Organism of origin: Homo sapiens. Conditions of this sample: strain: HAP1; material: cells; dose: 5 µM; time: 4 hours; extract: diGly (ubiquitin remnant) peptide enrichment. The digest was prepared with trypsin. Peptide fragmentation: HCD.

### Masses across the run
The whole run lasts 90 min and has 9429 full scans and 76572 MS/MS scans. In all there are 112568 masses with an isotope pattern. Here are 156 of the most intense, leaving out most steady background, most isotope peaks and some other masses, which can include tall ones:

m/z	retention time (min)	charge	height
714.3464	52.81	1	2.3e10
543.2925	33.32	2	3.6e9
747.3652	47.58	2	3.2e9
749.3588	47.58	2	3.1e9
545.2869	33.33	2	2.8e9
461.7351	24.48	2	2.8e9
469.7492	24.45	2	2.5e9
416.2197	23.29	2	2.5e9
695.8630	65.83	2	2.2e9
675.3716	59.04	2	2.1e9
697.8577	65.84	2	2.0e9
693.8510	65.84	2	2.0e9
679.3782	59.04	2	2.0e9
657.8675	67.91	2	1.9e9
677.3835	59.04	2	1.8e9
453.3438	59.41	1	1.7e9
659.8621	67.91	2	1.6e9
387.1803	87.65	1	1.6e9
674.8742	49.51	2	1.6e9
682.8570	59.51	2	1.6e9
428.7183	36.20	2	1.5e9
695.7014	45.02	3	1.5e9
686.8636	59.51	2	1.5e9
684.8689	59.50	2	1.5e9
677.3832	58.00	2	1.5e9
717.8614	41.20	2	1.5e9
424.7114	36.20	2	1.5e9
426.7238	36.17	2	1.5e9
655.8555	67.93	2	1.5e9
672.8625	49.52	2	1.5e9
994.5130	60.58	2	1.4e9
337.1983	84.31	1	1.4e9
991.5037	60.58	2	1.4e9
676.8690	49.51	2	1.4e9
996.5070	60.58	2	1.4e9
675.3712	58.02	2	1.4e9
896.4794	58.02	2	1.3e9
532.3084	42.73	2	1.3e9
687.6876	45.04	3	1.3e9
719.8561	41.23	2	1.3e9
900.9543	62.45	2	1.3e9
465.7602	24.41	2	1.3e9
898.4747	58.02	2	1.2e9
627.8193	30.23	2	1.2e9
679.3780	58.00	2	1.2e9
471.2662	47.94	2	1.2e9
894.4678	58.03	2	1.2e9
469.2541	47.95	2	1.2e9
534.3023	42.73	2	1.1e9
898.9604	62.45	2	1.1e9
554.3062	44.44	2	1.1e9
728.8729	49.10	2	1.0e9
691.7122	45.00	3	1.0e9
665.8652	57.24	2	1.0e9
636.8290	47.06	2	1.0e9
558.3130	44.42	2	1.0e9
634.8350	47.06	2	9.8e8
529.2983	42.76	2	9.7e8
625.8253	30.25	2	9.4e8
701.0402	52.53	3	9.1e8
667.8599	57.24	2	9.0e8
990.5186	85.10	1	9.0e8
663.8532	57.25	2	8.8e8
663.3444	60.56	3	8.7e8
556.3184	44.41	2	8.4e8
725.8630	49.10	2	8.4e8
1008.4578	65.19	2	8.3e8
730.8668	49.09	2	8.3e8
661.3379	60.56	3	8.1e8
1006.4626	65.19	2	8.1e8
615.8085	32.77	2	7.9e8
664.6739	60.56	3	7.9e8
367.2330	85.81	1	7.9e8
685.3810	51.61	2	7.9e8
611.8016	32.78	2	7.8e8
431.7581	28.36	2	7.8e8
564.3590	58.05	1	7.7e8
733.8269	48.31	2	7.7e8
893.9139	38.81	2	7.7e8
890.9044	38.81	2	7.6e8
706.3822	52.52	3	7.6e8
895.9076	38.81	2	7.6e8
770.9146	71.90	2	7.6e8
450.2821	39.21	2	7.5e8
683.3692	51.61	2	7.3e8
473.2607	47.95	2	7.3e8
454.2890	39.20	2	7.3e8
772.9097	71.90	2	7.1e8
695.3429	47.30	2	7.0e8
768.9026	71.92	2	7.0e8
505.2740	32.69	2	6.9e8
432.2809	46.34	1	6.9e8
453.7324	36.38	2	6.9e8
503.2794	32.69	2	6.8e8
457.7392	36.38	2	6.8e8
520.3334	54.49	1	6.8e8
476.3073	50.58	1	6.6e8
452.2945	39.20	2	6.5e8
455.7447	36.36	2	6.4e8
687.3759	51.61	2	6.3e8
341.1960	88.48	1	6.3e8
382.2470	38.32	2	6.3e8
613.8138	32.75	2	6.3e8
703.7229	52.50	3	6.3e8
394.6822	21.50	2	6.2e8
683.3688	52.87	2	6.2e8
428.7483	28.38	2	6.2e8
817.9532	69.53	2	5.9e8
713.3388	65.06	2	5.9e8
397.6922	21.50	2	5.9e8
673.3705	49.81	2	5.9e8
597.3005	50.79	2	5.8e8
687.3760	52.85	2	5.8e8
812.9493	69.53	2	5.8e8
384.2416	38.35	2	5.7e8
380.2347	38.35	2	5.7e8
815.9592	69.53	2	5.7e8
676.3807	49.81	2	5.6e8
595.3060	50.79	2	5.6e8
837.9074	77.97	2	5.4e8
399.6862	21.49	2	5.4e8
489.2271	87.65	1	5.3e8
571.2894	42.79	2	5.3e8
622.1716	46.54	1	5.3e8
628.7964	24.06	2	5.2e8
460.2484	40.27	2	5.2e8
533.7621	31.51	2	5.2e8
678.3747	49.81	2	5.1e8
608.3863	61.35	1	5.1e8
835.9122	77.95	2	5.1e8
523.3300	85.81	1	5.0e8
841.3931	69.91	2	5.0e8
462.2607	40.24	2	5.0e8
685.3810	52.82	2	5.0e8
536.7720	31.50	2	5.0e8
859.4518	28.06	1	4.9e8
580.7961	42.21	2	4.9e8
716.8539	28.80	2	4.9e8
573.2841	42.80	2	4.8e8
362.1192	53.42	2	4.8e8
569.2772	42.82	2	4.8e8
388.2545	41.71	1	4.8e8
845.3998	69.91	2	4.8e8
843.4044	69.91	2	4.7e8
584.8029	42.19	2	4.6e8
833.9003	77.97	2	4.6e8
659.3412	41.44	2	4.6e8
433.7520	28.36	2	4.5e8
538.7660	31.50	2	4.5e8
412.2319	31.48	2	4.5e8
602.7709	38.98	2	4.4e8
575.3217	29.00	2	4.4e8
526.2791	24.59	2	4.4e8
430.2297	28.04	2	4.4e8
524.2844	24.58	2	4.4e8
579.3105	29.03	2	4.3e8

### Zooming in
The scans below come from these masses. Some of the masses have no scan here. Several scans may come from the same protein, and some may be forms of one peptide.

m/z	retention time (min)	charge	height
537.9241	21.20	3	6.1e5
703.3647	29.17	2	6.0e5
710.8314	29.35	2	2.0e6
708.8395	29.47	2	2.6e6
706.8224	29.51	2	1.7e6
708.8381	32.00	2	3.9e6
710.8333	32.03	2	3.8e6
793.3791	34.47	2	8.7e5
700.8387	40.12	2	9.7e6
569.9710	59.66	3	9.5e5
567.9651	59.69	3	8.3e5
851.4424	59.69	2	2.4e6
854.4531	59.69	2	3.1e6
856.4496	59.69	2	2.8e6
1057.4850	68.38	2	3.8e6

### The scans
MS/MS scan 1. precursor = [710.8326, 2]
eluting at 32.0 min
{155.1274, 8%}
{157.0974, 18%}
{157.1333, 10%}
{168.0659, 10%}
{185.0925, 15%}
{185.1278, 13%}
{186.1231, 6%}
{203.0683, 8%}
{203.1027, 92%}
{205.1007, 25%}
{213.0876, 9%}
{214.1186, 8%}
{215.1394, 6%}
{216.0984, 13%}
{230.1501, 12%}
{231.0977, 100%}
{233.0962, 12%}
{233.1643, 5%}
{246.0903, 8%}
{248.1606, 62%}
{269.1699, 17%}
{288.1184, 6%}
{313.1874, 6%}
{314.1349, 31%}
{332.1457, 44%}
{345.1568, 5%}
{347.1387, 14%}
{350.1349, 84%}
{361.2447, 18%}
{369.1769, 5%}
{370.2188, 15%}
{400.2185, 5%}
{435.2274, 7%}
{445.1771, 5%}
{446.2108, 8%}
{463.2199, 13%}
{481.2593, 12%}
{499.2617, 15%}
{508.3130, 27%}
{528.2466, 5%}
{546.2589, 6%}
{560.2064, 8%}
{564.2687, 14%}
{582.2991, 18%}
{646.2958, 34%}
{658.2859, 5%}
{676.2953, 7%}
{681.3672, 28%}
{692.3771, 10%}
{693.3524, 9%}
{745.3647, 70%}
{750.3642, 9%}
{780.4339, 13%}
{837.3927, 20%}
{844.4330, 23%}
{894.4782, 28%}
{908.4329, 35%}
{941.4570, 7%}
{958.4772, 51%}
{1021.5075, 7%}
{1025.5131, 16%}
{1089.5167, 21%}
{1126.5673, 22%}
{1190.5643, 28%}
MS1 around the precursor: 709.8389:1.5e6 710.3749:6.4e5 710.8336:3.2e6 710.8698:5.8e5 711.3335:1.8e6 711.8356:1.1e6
Labelled peaks: 155.13 [y1]; 269.17 [y2]; 370.22 [y3]; 499.26 [y4]; 646.30 [y5]; 745.36 [y6]; 844.43 [y7]; 958.48 [y8]; 1089.52 [y9]; 1190.56 [y10]; 231.10 [b2]; 332.15 [b3]; 676.30 [b6]; 582.30 [y5-CH4SO]; 681.37 [y6-CH4SO]; 780.43 [y7-CH4SO]; 894.48 [y8-CH4SO]; 941.46 [y8-NH3]; 1025.51 [y9-CH4SO]; 1126.57 [y10-CH4SO]; 213.09 [b2-H2O]; 314.13 [b3-H2O]; 445.18 [b4-H2O]; 560.21 [b5-NH3]; 658.29 [b6-H2O]; 203.10 [a2]; 186.12 [int NV-CO]; 205.10 [int TM-CO]; 214.12 [int NV]; 216.10 [int TN]; 233.10 [int TM]; 246.09 [int MN]; 313.19 [int NVV]; 345.16 [int MNV]; 347.14 [int TMN]; 446.21 [int TMNV]
Best candidate: TETMNVVM(+15.99)ETNK(+8.01)
Assignment confidence: 99%

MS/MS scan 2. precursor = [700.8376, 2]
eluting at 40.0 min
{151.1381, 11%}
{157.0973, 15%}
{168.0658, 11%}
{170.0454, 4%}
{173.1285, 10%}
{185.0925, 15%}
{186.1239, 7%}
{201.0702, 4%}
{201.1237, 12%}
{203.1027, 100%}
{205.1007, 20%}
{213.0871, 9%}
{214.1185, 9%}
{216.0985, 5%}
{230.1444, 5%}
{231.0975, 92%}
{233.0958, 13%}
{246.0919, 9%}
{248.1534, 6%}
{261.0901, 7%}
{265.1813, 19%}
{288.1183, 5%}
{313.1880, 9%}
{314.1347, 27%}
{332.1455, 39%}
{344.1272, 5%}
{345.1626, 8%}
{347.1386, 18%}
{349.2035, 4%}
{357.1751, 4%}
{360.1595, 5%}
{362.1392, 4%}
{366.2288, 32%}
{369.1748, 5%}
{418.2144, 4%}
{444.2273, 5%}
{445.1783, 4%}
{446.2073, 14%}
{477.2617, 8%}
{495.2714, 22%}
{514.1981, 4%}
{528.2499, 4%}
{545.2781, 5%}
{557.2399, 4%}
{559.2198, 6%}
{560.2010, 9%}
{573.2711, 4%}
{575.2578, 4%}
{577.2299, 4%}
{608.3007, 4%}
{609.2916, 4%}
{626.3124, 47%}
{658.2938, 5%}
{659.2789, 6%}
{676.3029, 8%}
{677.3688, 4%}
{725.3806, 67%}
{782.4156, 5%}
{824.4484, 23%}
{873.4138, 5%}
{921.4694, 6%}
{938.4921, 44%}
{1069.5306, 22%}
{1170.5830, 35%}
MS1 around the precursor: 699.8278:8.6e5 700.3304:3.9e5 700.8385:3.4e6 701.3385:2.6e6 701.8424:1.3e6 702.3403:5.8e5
Against scan 1, the neutral mass is about 19.99 Da lighter. Shared peaks include that scan's b2, b3 and b6. Shifted by that mass: that scan's y5 to 626.31, y6 to 725.38, y7 to 824.45, y8 to 938.49, y9 to 1069.53.
Labelled peaks: 151.14 [y1]; 265.18 [y2]; 366.23 [y3]; 495.27 [y4]; 626.31 [y5]; 725.38 [y6]; 824.45 [y7]; 938.49 [y8]; 1069.53 [y9]; 1170.58 [y10]; 231.10 [b2]; 332.15 [b3]; 577.23 [b5]; 676.30 [b6]; 248.15 [y2-NH3]; 349.20 [y3-NH3]; 477.26 [y4-H2O]; 608.30 [y5-H2O]; 609.29 [y5-NH3]; 921.47 [y8-NH3]; 213.09 [b2-H2O]; 314.13 [b3-H2O]; 445.18 [b4-H2O]; 559.22 [b5-H2O]; 560.20 [b5-NH3]; 658.29 [b6-H2O]; 203.10 [a2]; 186.12 [int NV-CO]; 205.10 [int TM-CO]; 214.12 [int NV]; 216.10 [int TN]; 233.10 [int TM]; 246.09 [int MN]; 261.09 [int ME]; 313.19 [int NVV]; 344.13 [int ETM-H2O]; 347.14 [int TMN]; 360.16 [int VME]; 362.14 [int ETM]; 444.23 [int MNVV]; 446.21 [int TMNV]
Best candidate: TETMNVVMETNK(+4.03)
Assignment confidence: 99%

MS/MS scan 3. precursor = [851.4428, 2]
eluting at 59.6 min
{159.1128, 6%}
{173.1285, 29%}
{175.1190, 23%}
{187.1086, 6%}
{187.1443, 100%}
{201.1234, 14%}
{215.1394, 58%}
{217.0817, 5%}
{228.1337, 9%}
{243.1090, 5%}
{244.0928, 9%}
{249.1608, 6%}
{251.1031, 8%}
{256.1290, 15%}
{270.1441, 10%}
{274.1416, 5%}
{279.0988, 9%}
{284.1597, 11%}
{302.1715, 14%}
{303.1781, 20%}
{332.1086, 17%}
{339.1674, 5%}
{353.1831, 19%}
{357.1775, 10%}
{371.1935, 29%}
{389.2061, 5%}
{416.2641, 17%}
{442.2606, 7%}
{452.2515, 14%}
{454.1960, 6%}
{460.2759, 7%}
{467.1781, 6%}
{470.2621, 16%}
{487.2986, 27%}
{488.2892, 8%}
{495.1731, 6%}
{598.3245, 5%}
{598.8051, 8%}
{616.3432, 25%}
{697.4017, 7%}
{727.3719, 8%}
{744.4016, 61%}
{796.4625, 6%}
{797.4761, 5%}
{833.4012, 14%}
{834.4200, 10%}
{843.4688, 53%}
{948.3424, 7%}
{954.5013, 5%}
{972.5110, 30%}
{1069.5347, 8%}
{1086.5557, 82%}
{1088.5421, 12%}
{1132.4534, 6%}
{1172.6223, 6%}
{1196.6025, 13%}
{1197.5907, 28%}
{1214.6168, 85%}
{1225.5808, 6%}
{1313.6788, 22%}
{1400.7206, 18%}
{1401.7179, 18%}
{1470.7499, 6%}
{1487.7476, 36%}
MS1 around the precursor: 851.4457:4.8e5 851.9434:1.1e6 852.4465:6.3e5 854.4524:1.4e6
Labelled peaks: 175.12 [y1]; 303.18 [y2]; 416.26 [y3]; 487.30 [y4]; 616.34 [y5]; 744.40 [y6]; 843.47 [y7]; 972.51 [y8]; 1214.62 [y10]; 1313.68 [y11]; 1400.72 [y12]; 1487.75 [y13]; 215.14 [b2]; 302.17 [b3]; 389.21 [b4]; 1086.56 [b10]; 727.37 [y6-NH3]; 954.50 [y8-H2O]; 1196.60 [y10-H2O]; 598.81 [y10-H2O 2+]; 284.16 [b3-H2O]; 371.19 [b4-H2O]; 470.26 [b5-H2O]; 598.32 [b6-H2O]; 187.14 [a2]; 159.11 [int SV-CO]; 173.13 [int LS-CO]; 187.11 [int SV]; 201.12 [int LS]; 228.13 [int VQ]; 243.11 [int QN]; 244.09 [int NE]; 256.13 [int SSV-H2O]; 274.14 [int SSV]; 339.17 [int EVQ-H2O]; 357.18 [int EVQ]; 1401.72 [y12 iso1]
Best candidate: TLSSVQNEVQEALQR
Assignment confidence: 99%

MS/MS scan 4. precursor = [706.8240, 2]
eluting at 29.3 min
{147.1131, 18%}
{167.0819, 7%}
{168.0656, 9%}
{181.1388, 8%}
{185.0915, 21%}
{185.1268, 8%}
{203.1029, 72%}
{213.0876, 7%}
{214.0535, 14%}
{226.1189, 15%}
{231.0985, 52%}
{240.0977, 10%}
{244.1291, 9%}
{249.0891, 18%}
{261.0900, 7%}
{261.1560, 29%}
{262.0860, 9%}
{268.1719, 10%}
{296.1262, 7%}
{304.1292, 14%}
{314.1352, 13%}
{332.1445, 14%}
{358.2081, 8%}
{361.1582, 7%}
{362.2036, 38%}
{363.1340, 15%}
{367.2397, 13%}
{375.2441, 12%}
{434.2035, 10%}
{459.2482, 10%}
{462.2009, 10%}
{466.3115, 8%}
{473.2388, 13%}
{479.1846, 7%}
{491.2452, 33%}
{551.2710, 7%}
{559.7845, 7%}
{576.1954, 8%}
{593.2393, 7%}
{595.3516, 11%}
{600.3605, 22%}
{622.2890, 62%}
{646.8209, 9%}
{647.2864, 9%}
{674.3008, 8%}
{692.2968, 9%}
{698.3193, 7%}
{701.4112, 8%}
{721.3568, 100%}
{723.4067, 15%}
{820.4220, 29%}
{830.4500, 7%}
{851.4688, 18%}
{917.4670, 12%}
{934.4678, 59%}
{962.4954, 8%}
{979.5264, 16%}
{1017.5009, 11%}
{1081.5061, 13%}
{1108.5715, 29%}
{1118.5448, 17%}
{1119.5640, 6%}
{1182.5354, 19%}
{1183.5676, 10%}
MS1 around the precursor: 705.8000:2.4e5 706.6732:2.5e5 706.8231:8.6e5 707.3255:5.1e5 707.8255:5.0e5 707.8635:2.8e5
Relative to scan 1, the neutral mass is about 8.02 Da lighter. Recurring here: that scan's b2 and b3. Shifted by that mass: that scan's y1 to 147.11, y2 to 261.16, y3 to 362.20, y4 to 491.25, y9 to 1081.51.
Labelled peaks: 147.11 [y1]; 261.16 [y2]; 362.20 [y3]; 491.25 [y4]; 622.29 [y5]; 721.36 [y6]; 820.42 [y7]; 934.47 [y8]; 1081.51 [y9]; 1182.54 [y10]; 231.10 [b2]; 332.14 [b3]; 479.18 [b4]; 692.30 [b6]; 244.13 [y2-NH3]; 473.24 [y4-H2O]; 1017.50 [y9-CH4SO]; 647.29 [y11-H2O 2+]; 213.09 [b2-H2O]; 314.14 [b3-H2O]; 576.20 [b5-NH3]; 203.10 [a2]; 698.32 [precursor-NH3 2+]; 249.09 [int TM(+15.99)]; 261.09 [int ME]; 262.09 [int M(+15.99)N]; 363.13 [int TM(+15.99)N]; 462.20 [int TM(+15.99)NV]
Best candidate: TETM(+15.99)NVVMETNK
Assignment confidence: 99%

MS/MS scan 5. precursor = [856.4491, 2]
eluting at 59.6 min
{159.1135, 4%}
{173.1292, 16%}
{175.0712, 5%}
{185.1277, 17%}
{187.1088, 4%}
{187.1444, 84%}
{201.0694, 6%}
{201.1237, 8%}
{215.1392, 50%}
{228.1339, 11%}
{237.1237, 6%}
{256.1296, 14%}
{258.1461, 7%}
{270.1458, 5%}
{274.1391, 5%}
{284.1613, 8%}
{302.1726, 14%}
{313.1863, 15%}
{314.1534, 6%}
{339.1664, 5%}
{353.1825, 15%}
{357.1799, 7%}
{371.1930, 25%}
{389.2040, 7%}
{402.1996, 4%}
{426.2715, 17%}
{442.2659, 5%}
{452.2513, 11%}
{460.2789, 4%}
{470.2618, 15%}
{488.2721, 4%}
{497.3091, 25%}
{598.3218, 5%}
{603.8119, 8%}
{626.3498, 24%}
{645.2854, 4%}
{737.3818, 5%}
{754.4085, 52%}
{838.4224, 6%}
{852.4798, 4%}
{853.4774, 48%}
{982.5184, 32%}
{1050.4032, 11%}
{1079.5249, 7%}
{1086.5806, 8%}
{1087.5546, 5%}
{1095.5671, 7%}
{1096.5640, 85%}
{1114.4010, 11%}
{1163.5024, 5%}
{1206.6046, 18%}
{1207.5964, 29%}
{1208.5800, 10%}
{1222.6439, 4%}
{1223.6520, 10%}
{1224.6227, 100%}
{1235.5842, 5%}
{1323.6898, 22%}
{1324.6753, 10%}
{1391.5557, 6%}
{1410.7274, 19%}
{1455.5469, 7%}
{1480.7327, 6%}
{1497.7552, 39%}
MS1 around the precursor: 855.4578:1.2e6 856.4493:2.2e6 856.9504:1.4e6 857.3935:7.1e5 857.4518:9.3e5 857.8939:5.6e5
Compared with scan 3, this peptide measures about 10.01 Da heavier. The peaks in common include that scan's b2, b3 and b4. Moved by the same mass: scan 3's y1 to 185.13, y2 to 313.19, y3 to 426.27, y4 to 497.31, y5 to 626.35.
Labelled peaks: 185.13 [y1]; 313.19 [y2]; 426.27 [y3]; 497.31 [y4]; 626.35 [y5]; 754.41 [y6]; 853.48 [y7]; 982.52 [y8]; 1096.56 [y9]; 1224.62 [y10]; 1323.69 [y11]; 1410.73 [y12]; 1497.76 [y13]; 215.14 [b2]; 302.17 [b3]; 389.20 [b4]; 488.27 [b5]; 737.38 [y6-NH3]; 1206.60 [y10-H2O]; 1207.60 [y10-NH3]; 603.81 [y10-H2O 2+]; 1480.73 [y13-NH3]; 284.16 [b3-H2O]; 371.19 [b4-H2O]; 470.26 [b5-H2O]; 598.32 [b6-H2O]; 187.14 [a2]; 460.28 [a5]; 159.11 [int SV-CO]; 173.13 [int LS-CO]; 175.07 [int SS]; 187.11 [int SV]; 201.12 [int LS]; 228.13 [int VQ]; 256.13 [int SSV-H2O]; 274.14 [int SSV]; 339.17 [int EVQ-H2O]; 357.18 [int EVQ]; 402.20 [int SSVQ]
Best candidate: TLSSVQNEVQEALQR(+10.01)
Assignment confidence: 99%

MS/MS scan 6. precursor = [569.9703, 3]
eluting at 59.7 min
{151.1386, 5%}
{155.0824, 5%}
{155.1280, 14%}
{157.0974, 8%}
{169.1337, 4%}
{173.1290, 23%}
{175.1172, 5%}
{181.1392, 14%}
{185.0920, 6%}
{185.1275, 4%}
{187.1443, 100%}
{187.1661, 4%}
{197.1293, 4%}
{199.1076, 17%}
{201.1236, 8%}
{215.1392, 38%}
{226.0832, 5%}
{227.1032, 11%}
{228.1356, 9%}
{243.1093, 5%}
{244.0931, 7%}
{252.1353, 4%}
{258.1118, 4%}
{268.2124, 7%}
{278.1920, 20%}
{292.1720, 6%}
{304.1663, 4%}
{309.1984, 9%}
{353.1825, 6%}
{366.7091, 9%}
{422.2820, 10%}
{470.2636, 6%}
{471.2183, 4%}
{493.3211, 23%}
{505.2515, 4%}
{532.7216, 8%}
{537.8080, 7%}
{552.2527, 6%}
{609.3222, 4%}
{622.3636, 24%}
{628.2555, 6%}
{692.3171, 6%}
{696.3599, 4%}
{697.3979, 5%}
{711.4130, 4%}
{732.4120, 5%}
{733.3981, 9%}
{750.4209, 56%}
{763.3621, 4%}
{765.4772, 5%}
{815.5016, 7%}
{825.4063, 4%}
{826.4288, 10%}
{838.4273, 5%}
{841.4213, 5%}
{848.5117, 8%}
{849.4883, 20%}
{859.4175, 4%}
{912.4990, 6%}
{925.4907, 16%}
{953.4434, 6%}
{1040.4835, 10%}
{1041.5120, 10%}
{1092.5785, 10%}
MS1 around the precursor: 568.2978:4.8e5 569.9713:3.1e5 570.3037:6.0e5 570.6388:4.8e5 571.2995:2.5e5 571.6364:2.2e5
Compared with scan 3, this peptide measures about 6.02 Da heavier. The peaks in common include scan 3's b2. Moved by the same mass: that scan's y1 to 181.14, y2 to 309.20, y3 to 422.28, y4 to 493.32, y5 to 622.36.
Labelled peaks: 181.14 [y1]; 309.20 [y2]; 422.28 [y3]; 493.32 [y4]; 622.36 [y5]; 750.42 [y6]; 849.49 [y7]; 1092.58 [y9]; 215.14 [b2]; 859.42 [b8]; 292.17 [y2-NH3]; 732.41 [y6-H2O]; 733.40 [y6-NH3]; 366.71 [y6-H2O 2+]; 197.13 [b2-H2O]; 470.26 [b5-H2O]; 187.14 [a2]; 173.13 [int LS-CO]; 185.13 [int AL]; 201.12 [int LS]; 226.08 [int NE-H2O]; 228.14 [int VQ]; 243.11 [int QN]; 244.09 [int NE]; 471.22 [int VQNE]
Best candidate: TLSSVQNEVQEALQR(+6.02)
Assignment confidence: 99%

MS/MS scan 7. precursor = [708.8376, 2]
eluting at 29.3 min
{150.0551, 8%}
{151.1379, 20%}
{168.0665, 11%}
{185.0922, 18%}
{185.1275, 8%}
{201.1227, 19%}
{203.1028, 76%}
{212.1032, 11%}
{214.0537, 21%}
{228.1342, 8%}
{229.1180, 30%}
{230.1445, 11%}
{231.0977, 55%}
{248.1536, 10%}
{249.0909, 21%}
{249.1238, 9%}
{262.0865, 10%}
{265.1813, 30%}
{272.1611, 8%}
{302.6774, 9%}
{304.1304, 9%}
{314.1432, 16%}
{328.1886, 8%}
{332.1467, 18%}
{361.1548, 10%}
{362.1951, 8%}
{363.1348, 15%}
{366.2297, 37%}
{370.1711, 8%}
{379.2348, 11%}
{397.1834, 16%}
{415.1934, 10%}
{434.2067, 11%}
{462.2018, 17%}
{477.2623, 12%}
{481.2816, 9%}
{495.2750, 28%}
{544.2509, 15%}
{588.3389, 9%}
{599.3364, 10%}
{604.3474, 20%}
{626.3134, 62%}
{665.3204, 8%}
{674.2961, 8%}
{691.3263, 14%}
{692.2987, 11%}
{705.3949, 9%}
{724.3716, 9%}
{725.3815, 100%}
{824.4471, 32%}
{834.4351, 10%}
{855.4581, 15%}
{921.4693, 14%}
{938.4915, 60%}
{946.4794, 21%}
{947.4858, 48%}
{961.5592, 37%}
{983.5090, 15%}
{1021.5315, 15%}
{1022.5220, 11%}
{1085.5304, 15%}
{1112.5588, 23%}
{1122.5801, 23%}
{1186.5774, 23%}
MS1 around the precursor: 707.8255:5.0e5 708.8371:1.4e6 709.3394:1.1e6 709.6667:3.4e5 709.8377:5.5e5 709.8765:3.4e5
Relative to scan 4, the neutral mass is about 4.03 Da heavier. Shared peaks include scan 4's b2, b3 and b6. Moved by the same mass: scan 4's y1 to 151.14, y2 to 265.18, y3 to 366.23, y4 to 495.28, y5 to 626.31.
Labelled peaks: 151.14 [y1]; 265.18 [y2]; 366.23 [y3]; 495.28 [y4]; 626.31 [y5]; 725.38 [y6]; 824.45 [y7]; 938.49 [y8]; 1085.53 [y9]; 1186.58 [y10]; 231.10 [b2]; 332.15 [b3]; 692.30 [b6]; 248.15 [y2-NH3]; 477.26 [y4-H2O]; 921.47 [y8-NH3]; 1021.53 [y9-CH4SO]; 1122.58 [y10-CH4SO]; 203.10 [a2]; 249.09 [int TM(+15.99)]; 262.09 [int M(+15.99)N]; 361.15 [int M(+15.99)NV]; 363.13 [int TM(+15.99)N]; 462.20 [int TM(+15.99)NV]
Best candidate: TETM(+15.99)NVVMETNK(+4.03)
Assignment confidence: 99%

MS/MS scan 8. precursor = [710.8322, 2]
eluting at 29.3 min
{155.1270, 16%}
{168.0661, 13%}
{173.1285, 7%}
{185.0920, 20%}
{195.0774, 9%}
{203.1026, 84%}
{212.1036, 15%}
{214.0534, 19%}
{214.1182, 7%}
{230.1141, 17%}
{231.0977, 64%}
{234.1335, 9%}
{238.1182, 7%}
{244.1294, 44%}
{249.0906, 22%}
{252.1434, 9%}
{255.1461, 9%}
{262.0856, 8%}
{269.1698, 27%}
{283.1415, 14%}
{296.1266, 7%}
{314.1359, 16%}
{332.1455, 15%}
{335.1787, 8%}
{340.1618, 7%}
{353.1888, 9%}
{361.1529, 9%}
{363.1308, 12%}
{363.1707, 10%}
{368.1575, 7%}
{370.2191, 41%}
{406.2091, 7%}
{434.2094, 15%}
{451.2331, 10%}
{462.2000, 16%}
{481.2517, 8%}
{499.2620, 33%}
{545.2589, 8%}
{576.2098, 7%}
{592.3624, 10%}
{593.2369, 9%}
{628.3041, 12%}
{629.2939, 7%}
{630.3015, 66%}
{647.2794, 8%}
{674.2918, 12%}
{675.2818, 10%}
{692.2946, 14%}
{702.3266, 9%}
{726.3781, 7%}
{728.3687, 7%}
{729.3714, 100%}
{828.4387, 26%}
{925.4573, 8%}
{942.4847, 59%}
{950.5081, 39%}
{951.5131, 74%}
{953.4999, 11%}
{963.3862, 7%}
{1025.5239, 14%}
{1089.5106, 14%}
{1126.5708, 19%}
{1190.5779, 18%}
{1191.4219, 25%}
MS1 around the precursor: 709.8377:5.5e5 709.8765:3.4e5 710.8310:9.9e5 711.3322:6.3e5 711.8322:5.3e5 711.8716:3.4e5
The same precursor as scan 1, but 3 min earlier. A modification may sit on another residue here, which would move the fragments between the two sites. Shared peaks include scan 1's b2, b3, y1, y2, y3, y4, y9 and y10.
Labelled peaks: 155.13 [y1]; 269.17 [y2]; 370.22 [y3]; 499.26 [y4]; 630.30 [y5]; 729.37 [y6]; 828.44 [y7]; 942.48 [y8]; 1089.51 [y9]; 545.26 [y9 2+]; 1190.58 [y10]; 231.10 [b2]; 332.15 [b3]; 692.29 [b6]; 252.14 [y2-NH3]; 353.19 [y3-NH3]; 481.25 [y4-H2O]; 406.21 [y7-NH3 2+]; 925.46 [y8-NH3]; 1025.52 [y9-CH4SO]; 1126.57 [y10-CH4SO]; 314.14 [b3-H2O]; 674.29 [b6-H2O]; 203.10 [a2]; 702.33 [precursor-NH3 2+]; 214.12 [int NV]; 249.09 [int TM(+15.99)]; 262.09 [int M(+15.99)N]; 361.15 [int M(+15.99)NV]; 363.13 [int TM(+15.99)N]; 462.20 [int TM(+15.99)NV]
Best candidate: TETM(+15.99)NVVMETNK(+8.01)
Assignment confidence: 99%

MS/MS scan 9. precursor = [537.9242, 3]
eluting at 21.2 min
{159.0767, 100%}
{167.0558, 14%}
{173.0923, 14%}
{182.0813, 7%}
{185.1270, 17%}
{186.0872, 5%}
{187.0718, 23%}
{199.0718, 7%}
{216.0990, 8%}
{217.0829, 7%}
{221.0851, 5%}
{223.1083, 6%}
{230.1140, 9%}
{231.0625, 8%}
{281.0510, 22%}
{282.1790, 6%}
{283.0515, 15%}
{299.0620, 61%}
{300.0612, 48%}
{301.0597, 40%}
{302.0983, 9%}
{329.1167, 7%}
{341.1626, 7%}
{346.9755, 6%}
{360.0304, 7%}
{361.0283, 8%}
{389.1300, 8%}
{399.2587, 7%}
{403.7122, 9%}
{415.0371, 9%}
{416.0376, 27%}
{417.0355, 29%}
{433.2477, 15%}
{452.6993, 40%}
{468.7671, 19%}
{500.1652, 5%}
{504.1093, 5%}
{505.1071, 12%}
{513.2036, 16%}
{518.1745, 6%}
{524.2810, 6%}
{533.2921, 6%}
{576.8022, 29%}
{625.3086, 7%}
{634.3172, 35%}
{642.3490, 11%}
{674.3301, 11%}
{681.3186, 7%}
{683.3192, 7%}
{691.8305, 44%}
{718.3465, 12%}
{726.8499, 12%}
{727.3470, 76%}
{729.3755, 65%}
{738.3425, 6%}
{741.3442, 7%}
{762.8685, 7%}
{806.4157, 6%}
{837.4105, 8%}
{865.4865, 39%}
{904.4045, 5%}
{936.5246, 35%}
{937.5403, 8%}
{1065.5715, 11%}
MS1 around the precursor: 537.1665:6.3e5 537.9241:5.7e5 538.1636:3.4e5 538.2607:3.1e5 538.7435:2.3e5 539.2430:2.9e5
Labelled peaks: 185.13 [y1]; 399.26 [y3]; 642.35 [y5]; 729.38 [y6]; 865.49 [y7]; 433.25 [y7 2+]; 936.52 [y8]; 468.77 [y8 2+]; 1065.57 [y9]; 533.29 [y9 2+]; 576.80 [y10 2+]; 634.32 [y11 2+]; 691.83 [y12 2+]; 727.35 [y13 2+]; 762.87 [y14 2+]; 159.08 [b2]; 230.11 [b3]; 524.28 [y9-H2O 2+]; 683.32 [y12-NH3 2+]; 718.35 [y13-H2O 2+]; 187.07 [int AD]; 199.07 [int SE-H2O]; 217.08 [int SE]; 231.06 [int DD]; 302.10 [int ADD]; 389.13 [int ADDS]
Best candidate: SAADDSEAK(+8.01)SNELTR(+10.01)
Assignment confidence: 99%

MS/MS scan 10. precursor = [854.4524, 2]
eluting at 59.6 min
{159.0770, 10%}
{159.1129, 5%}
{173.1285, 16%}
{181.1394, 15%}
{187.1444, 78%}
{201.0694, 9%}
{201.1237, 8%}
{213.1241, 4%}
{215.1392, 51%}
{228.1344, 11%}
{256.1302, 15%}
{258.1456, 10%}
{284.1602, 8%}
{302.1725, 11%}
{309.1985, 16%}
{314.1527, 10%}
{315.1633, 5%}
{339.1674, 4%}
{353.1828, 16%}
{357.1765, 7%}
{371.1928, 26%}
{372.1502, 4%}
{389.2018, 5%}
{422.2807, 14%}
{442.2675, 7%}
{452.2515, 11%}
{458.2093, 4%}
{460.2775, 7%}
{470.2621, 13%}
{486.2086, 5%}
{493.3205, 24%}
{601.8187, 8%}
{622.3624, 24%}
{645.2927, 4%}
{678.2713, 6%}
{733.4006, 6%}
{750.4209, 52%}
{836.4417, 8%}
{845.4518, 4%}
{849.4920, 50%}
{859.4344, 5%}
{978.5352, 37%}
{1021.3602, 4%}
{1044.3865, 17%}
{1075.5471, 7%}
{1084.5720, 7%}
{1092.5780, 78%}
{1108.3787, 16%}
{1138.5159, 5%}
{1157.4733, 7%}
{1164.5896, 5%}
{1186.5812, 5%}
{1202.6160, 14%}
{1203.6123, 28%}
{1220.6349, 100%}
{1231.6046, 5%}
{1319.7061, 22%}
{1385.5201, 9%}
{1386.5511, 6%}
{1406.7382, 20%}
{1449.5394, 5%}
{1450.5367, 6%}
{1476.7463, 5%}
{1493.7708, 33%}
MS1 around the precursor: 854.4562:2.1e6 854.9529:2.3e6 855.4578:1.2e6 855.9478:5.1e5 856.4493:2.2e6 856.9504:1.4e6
Same neutral mass as scan 6, in a different charge state and at about the same time. Shared peaks include scan 6's y1, y2, y3, y4, y5, y6, y7 and y9.
Labelled peaks: 181.14 [y1]; 309.20 [y2]; 422.28 [y3]; 493.32 [y4]; 622.36 [y5]; 750.42 [y6]; 849.49 [y7]; 978.54 [y8]; 1092.58 [y9]; 1220.63 [y10]; 1319.71 [y11]; 1406.74 [y12]; 1493.77 [y13]; 215.14 [b2]; 302.17 [b3]; 389.20 [b4]; 733.40 [y6-NH3]; 1075.55 [y9-NH3]; 1202.62 [y10-H2O]; 1203.61 [y10-NH3]; 601.82 [y10-H2O 2+]; 1476.75 [y13-NH3]; 284.16 [b3-H2O]; 371.19 [b4-H2O]; 470.26 [b5-H2O]; 187.14 [a2]; 845.45 [precursor-H2O 2+]; 173.13 [int LS-CO]; 201.12 [int LS]; 228.13 [int VQ]; 339.17 [int EVQ-H2O]; 357.18 [int EVQ]; 372.15 [int QNE]
Best candidate: TLSSVQNEVQEALQR(+6.02)
Assignment confidence: 99%

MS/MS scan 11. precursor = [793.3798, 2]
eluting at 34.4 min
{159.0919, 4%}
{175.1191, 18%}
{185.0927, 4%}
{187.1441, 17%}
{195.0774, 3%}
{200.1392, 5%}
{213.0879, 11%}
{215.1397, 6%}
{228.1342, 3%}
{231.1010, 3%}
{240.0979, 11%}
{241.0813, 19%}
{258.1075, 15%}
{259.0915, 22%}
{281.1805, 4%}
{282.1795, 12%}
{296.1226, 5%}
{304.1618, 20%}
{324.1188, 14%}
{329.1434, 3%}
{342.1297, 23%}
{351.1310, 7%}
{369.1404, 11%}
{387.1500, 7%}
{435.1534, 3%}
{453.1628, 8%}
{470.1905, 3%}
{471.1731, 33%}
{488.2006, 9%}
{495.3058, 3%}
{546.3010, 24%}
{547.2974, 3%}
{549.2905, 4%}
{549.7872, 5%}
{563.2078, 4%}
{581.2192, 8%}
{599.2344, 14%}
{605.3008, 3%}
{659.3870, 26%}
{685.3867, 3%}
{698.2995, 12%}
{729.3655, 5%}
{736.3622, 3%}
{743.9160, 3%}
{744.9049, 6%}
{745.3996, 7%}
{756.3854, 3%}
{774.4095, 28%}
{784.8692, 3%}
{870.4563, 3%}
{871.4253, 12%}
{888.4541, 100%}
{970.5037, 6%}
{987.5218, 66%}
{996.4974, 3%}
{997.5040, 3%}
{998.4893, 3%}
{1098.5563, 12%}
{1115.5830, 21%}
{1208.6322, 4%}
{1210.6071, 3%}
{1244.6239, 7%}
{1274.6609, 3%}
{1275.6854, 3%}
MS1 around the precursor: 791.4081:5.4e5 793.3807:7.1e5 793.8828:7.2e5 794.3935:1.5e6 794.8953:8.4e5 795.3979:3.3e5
Labelled peaks: 175.12 [y1]; 304.16 [y2]; 546.30 [y3]; 659.39 [y4]; 774.41 [y5]; 888.45 [y6]; 987.52 [y7]; 1115.58 [y8]; 1244.62 [y9]; 213.09 [b2]; 342.13 [b3]; 471.17 [b4]; 599.23 [b5]; 698.30 [b6]; 871.43 [y6-NH3]; 970.50 [y7-NH3]; 1098.56 [y8-NH3]; 549.29 [y8-H2O 2+]; 195.08 [b2-H2O]; 324.12 [b3-H2O]; 453.16 [b4-H2O]; 581.22 [b5-H2O]; 185.09 [a2]; 784.87 [precursor-NH3 2+]; 200.14 [int QV-CO]; 228.13 [int QV]; 240.10 [int EQ-H2O]; 241.08 [int EE-H2O]; 258.11 [int EQ]; 259.09 [int EE]; 329.14 [int VND]; 369.14 [int EEQ-H2O]; 387.15 [int EEQ]; 488.20 [int TEEQ]
Best candidate: (-17.03)-QTEEQVNDLK(+114.04)ER
Assignment confidence: 99%

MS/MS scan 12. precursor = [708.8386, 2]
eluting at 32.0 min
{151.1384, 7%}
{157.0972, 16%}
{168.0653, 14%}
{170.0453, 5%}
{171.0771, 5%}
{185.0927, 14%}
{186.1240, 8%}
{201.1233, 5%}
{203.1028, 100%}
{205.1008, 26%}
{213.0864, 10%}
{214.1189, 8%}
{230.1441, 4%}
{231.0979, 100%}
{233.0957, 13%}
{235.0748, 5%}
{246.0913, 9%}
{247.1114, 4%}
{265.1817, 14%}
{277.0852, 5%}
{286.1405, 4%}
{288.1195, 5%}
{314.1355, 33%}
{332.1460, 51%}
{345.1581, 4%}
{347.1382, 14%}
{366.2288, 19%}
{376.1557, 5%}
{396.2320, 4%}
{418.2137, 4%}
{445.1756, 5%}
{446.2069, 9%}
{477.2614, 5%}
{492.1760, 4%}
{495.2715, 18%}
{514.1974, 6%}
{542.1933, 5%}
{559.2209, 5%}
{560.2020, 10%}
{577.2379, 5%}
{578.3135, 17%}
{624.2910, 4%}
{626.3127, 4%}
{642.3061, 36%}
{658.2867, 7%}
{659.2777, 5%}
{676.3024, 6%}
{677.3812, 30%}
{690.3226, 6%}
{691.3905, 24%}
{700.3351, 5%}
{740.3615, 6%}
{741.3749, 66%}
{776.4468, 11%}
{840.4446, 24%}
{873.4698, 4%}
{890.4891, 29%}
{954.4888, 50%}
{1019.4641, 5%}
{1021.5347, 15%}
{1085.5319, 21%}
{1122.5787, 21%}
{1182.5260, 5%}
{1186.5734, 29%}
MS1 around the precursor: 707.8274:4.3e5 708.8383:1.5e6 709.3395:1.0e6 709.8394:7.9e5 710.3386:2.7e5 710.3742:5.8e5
Same precursor as scan 7, but 3 min later. A modification may sit on another residue here, which would move the fragments between the two sites. Shared peaks include scan 7's b2, b3, y1, y2, y3, y4, y9 and y10.
Labelled peaks: 151.14 [y1]; 265.18 [y2]; 366.23 [y3]; 495.27 [y4]; 642.31 [y5]; 741.37 [y6]; 840.44 [y7]; 954.49 [y8]; 1085.53 [y9]; 1186.57 [y10]; 231.10 [b2]; 332.15 [b3]; 676.30 [b6]; 477.26 [y4-H2O]; 578.31 [y5-CH4SO]; 624.29 [y5-H2O]; 677.38 [y6-CH4SO]; 776.45 [y7-CH4SO]; 890.49 [y8-CH4SO]; 1021.53 [y9-CH4SO]; 1122.58 [y10-CH4SO]; 213.09 [b2-H2O]; 314.14 [b3-H2O]; 445.18 [b4-H2O]; 559.22 [b5-H2O]; 560.20 [b5-NH3]; 658.29 [b6-H2O]; 659.28 [b6-NH3]; 203.10 [a2]; 186.12 [int NV-CO]; 205.10 [int TM-CO]; 214.12 [int NV]; 233.10 [int TM]; 246.09 [int MN]; 247.11 [int VM(+15.99)]; 277.09 [int M(+15.99)E]; 345.16 [int MNV]; 347.14 [int TMN]; 376.16 [int VM(+15.99)E]; 446.21 [int TMNV]; 492.18 [int M(+15.99)ETN]
Best candidate: TETMNVVM(+15.99)ETNK(+4.03)
Assignment confidence: 99%

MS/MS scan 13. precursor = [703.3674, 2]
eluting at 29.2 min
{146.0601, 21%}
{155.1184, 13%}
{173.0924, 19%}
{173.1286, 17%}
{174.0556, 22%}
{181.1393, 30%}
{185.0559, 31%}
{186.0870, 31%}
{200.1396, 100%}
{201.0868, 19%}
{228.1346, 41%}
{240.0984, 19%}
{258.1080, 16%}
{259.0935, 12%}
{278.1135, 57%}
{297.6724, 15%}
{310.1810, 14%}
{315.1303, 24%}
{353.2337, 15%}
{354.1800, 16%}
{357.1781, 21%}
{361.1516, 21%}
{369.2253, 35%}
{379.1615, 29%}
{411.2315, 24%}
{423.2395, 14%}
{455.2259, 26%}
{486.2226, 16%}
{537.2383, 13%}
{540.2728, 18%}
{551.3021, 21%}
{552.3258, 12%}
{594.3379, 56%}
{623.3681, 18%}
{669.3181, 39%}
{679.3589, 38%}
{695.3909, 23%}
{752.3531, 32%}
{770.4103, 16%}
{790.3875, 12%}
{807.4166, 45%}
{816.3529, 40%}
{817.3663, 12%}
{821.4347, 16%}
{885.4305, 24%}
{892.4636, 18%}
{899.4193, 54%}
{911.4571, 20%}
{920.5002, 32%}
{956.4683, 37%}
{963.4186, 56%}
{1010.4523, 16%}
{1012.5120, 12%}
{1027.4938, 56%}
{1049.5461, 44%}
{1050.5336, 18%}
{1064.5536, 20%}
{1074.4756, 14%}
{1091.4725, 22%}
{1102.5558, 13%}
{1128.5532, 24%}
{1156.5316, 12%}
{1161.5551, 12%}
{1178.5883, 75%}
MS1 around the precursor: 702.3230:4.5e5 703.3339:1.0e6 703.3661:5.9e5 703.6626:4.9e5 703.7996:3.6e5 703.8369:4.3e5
Labelled peaks: 181.14 [y1]; 423.24 [y3]; 551.30 [y4]; 679.36 [y5]; 807.42 [y6]; 920.50 [y7]; 1049.55 [y8]; 1178.59 [y9]; 228.13 [b2]; 357.18 [b3]; 486.22 [b4]; 790.39 [y6-NH3]; 1161.56 [y9-NH3]; 200.14 [a2]
Best candidate: NIEELQQQNQR(+6.02)
Assignment confidence: 90%

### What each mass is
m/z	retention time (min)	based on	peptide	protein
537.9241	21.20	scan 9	SAADDSEAK(+8.01)SNELTR(+10.01)	TPR
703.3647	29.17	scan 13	NIEELQQQNQR(+6.02)	TPR
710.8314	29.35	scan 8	TETM(+15.99)NVVMETNK(+8.01)	TPR
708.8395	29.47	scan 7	TETM(+15.99)NVVMETNK(+4.03)	TPR
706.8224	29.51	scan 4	TETM(+15.99)NVVMETNK	TPR
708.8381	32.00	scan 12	TETMNVVM(+15.99)ETNK(+4.03)	TPR
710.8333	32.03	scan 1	TETMNVVM(+15.99)ETNK(+8.01)	TPR
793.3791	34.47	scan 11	(-17.03)-QTEEQVNDLK(+114.04)ER	TPR
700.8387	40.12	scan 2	TETMNVVMETNK(+4.03)	TPR
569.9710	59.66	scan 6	TLSSVQNEVQEALQR(+6.02)	TPR
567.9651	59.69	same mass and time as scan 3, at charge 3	TLSSVQNEVQEALQR	TPR
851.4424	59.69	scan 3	TLSSVQNEVQEALQR	TPR
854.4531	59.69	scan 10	TLSSVQNEVQEALQR(+6.02)	TPR
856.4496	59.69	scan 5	TLSSVQNEVQEALQR(+10.01)	TPR
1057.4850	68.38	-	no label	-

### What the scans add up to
- Scans 1, 2, 3, 4, 5, 6, 7, 8, 9, 10, 11, 12 and 13: 5 peptides of Nucleoprotein TPR (TPR, P12270). These scans cover residues 291-305, 542-552, 943-954, 1039-1053 and 1266-1277 of its 2363 residues.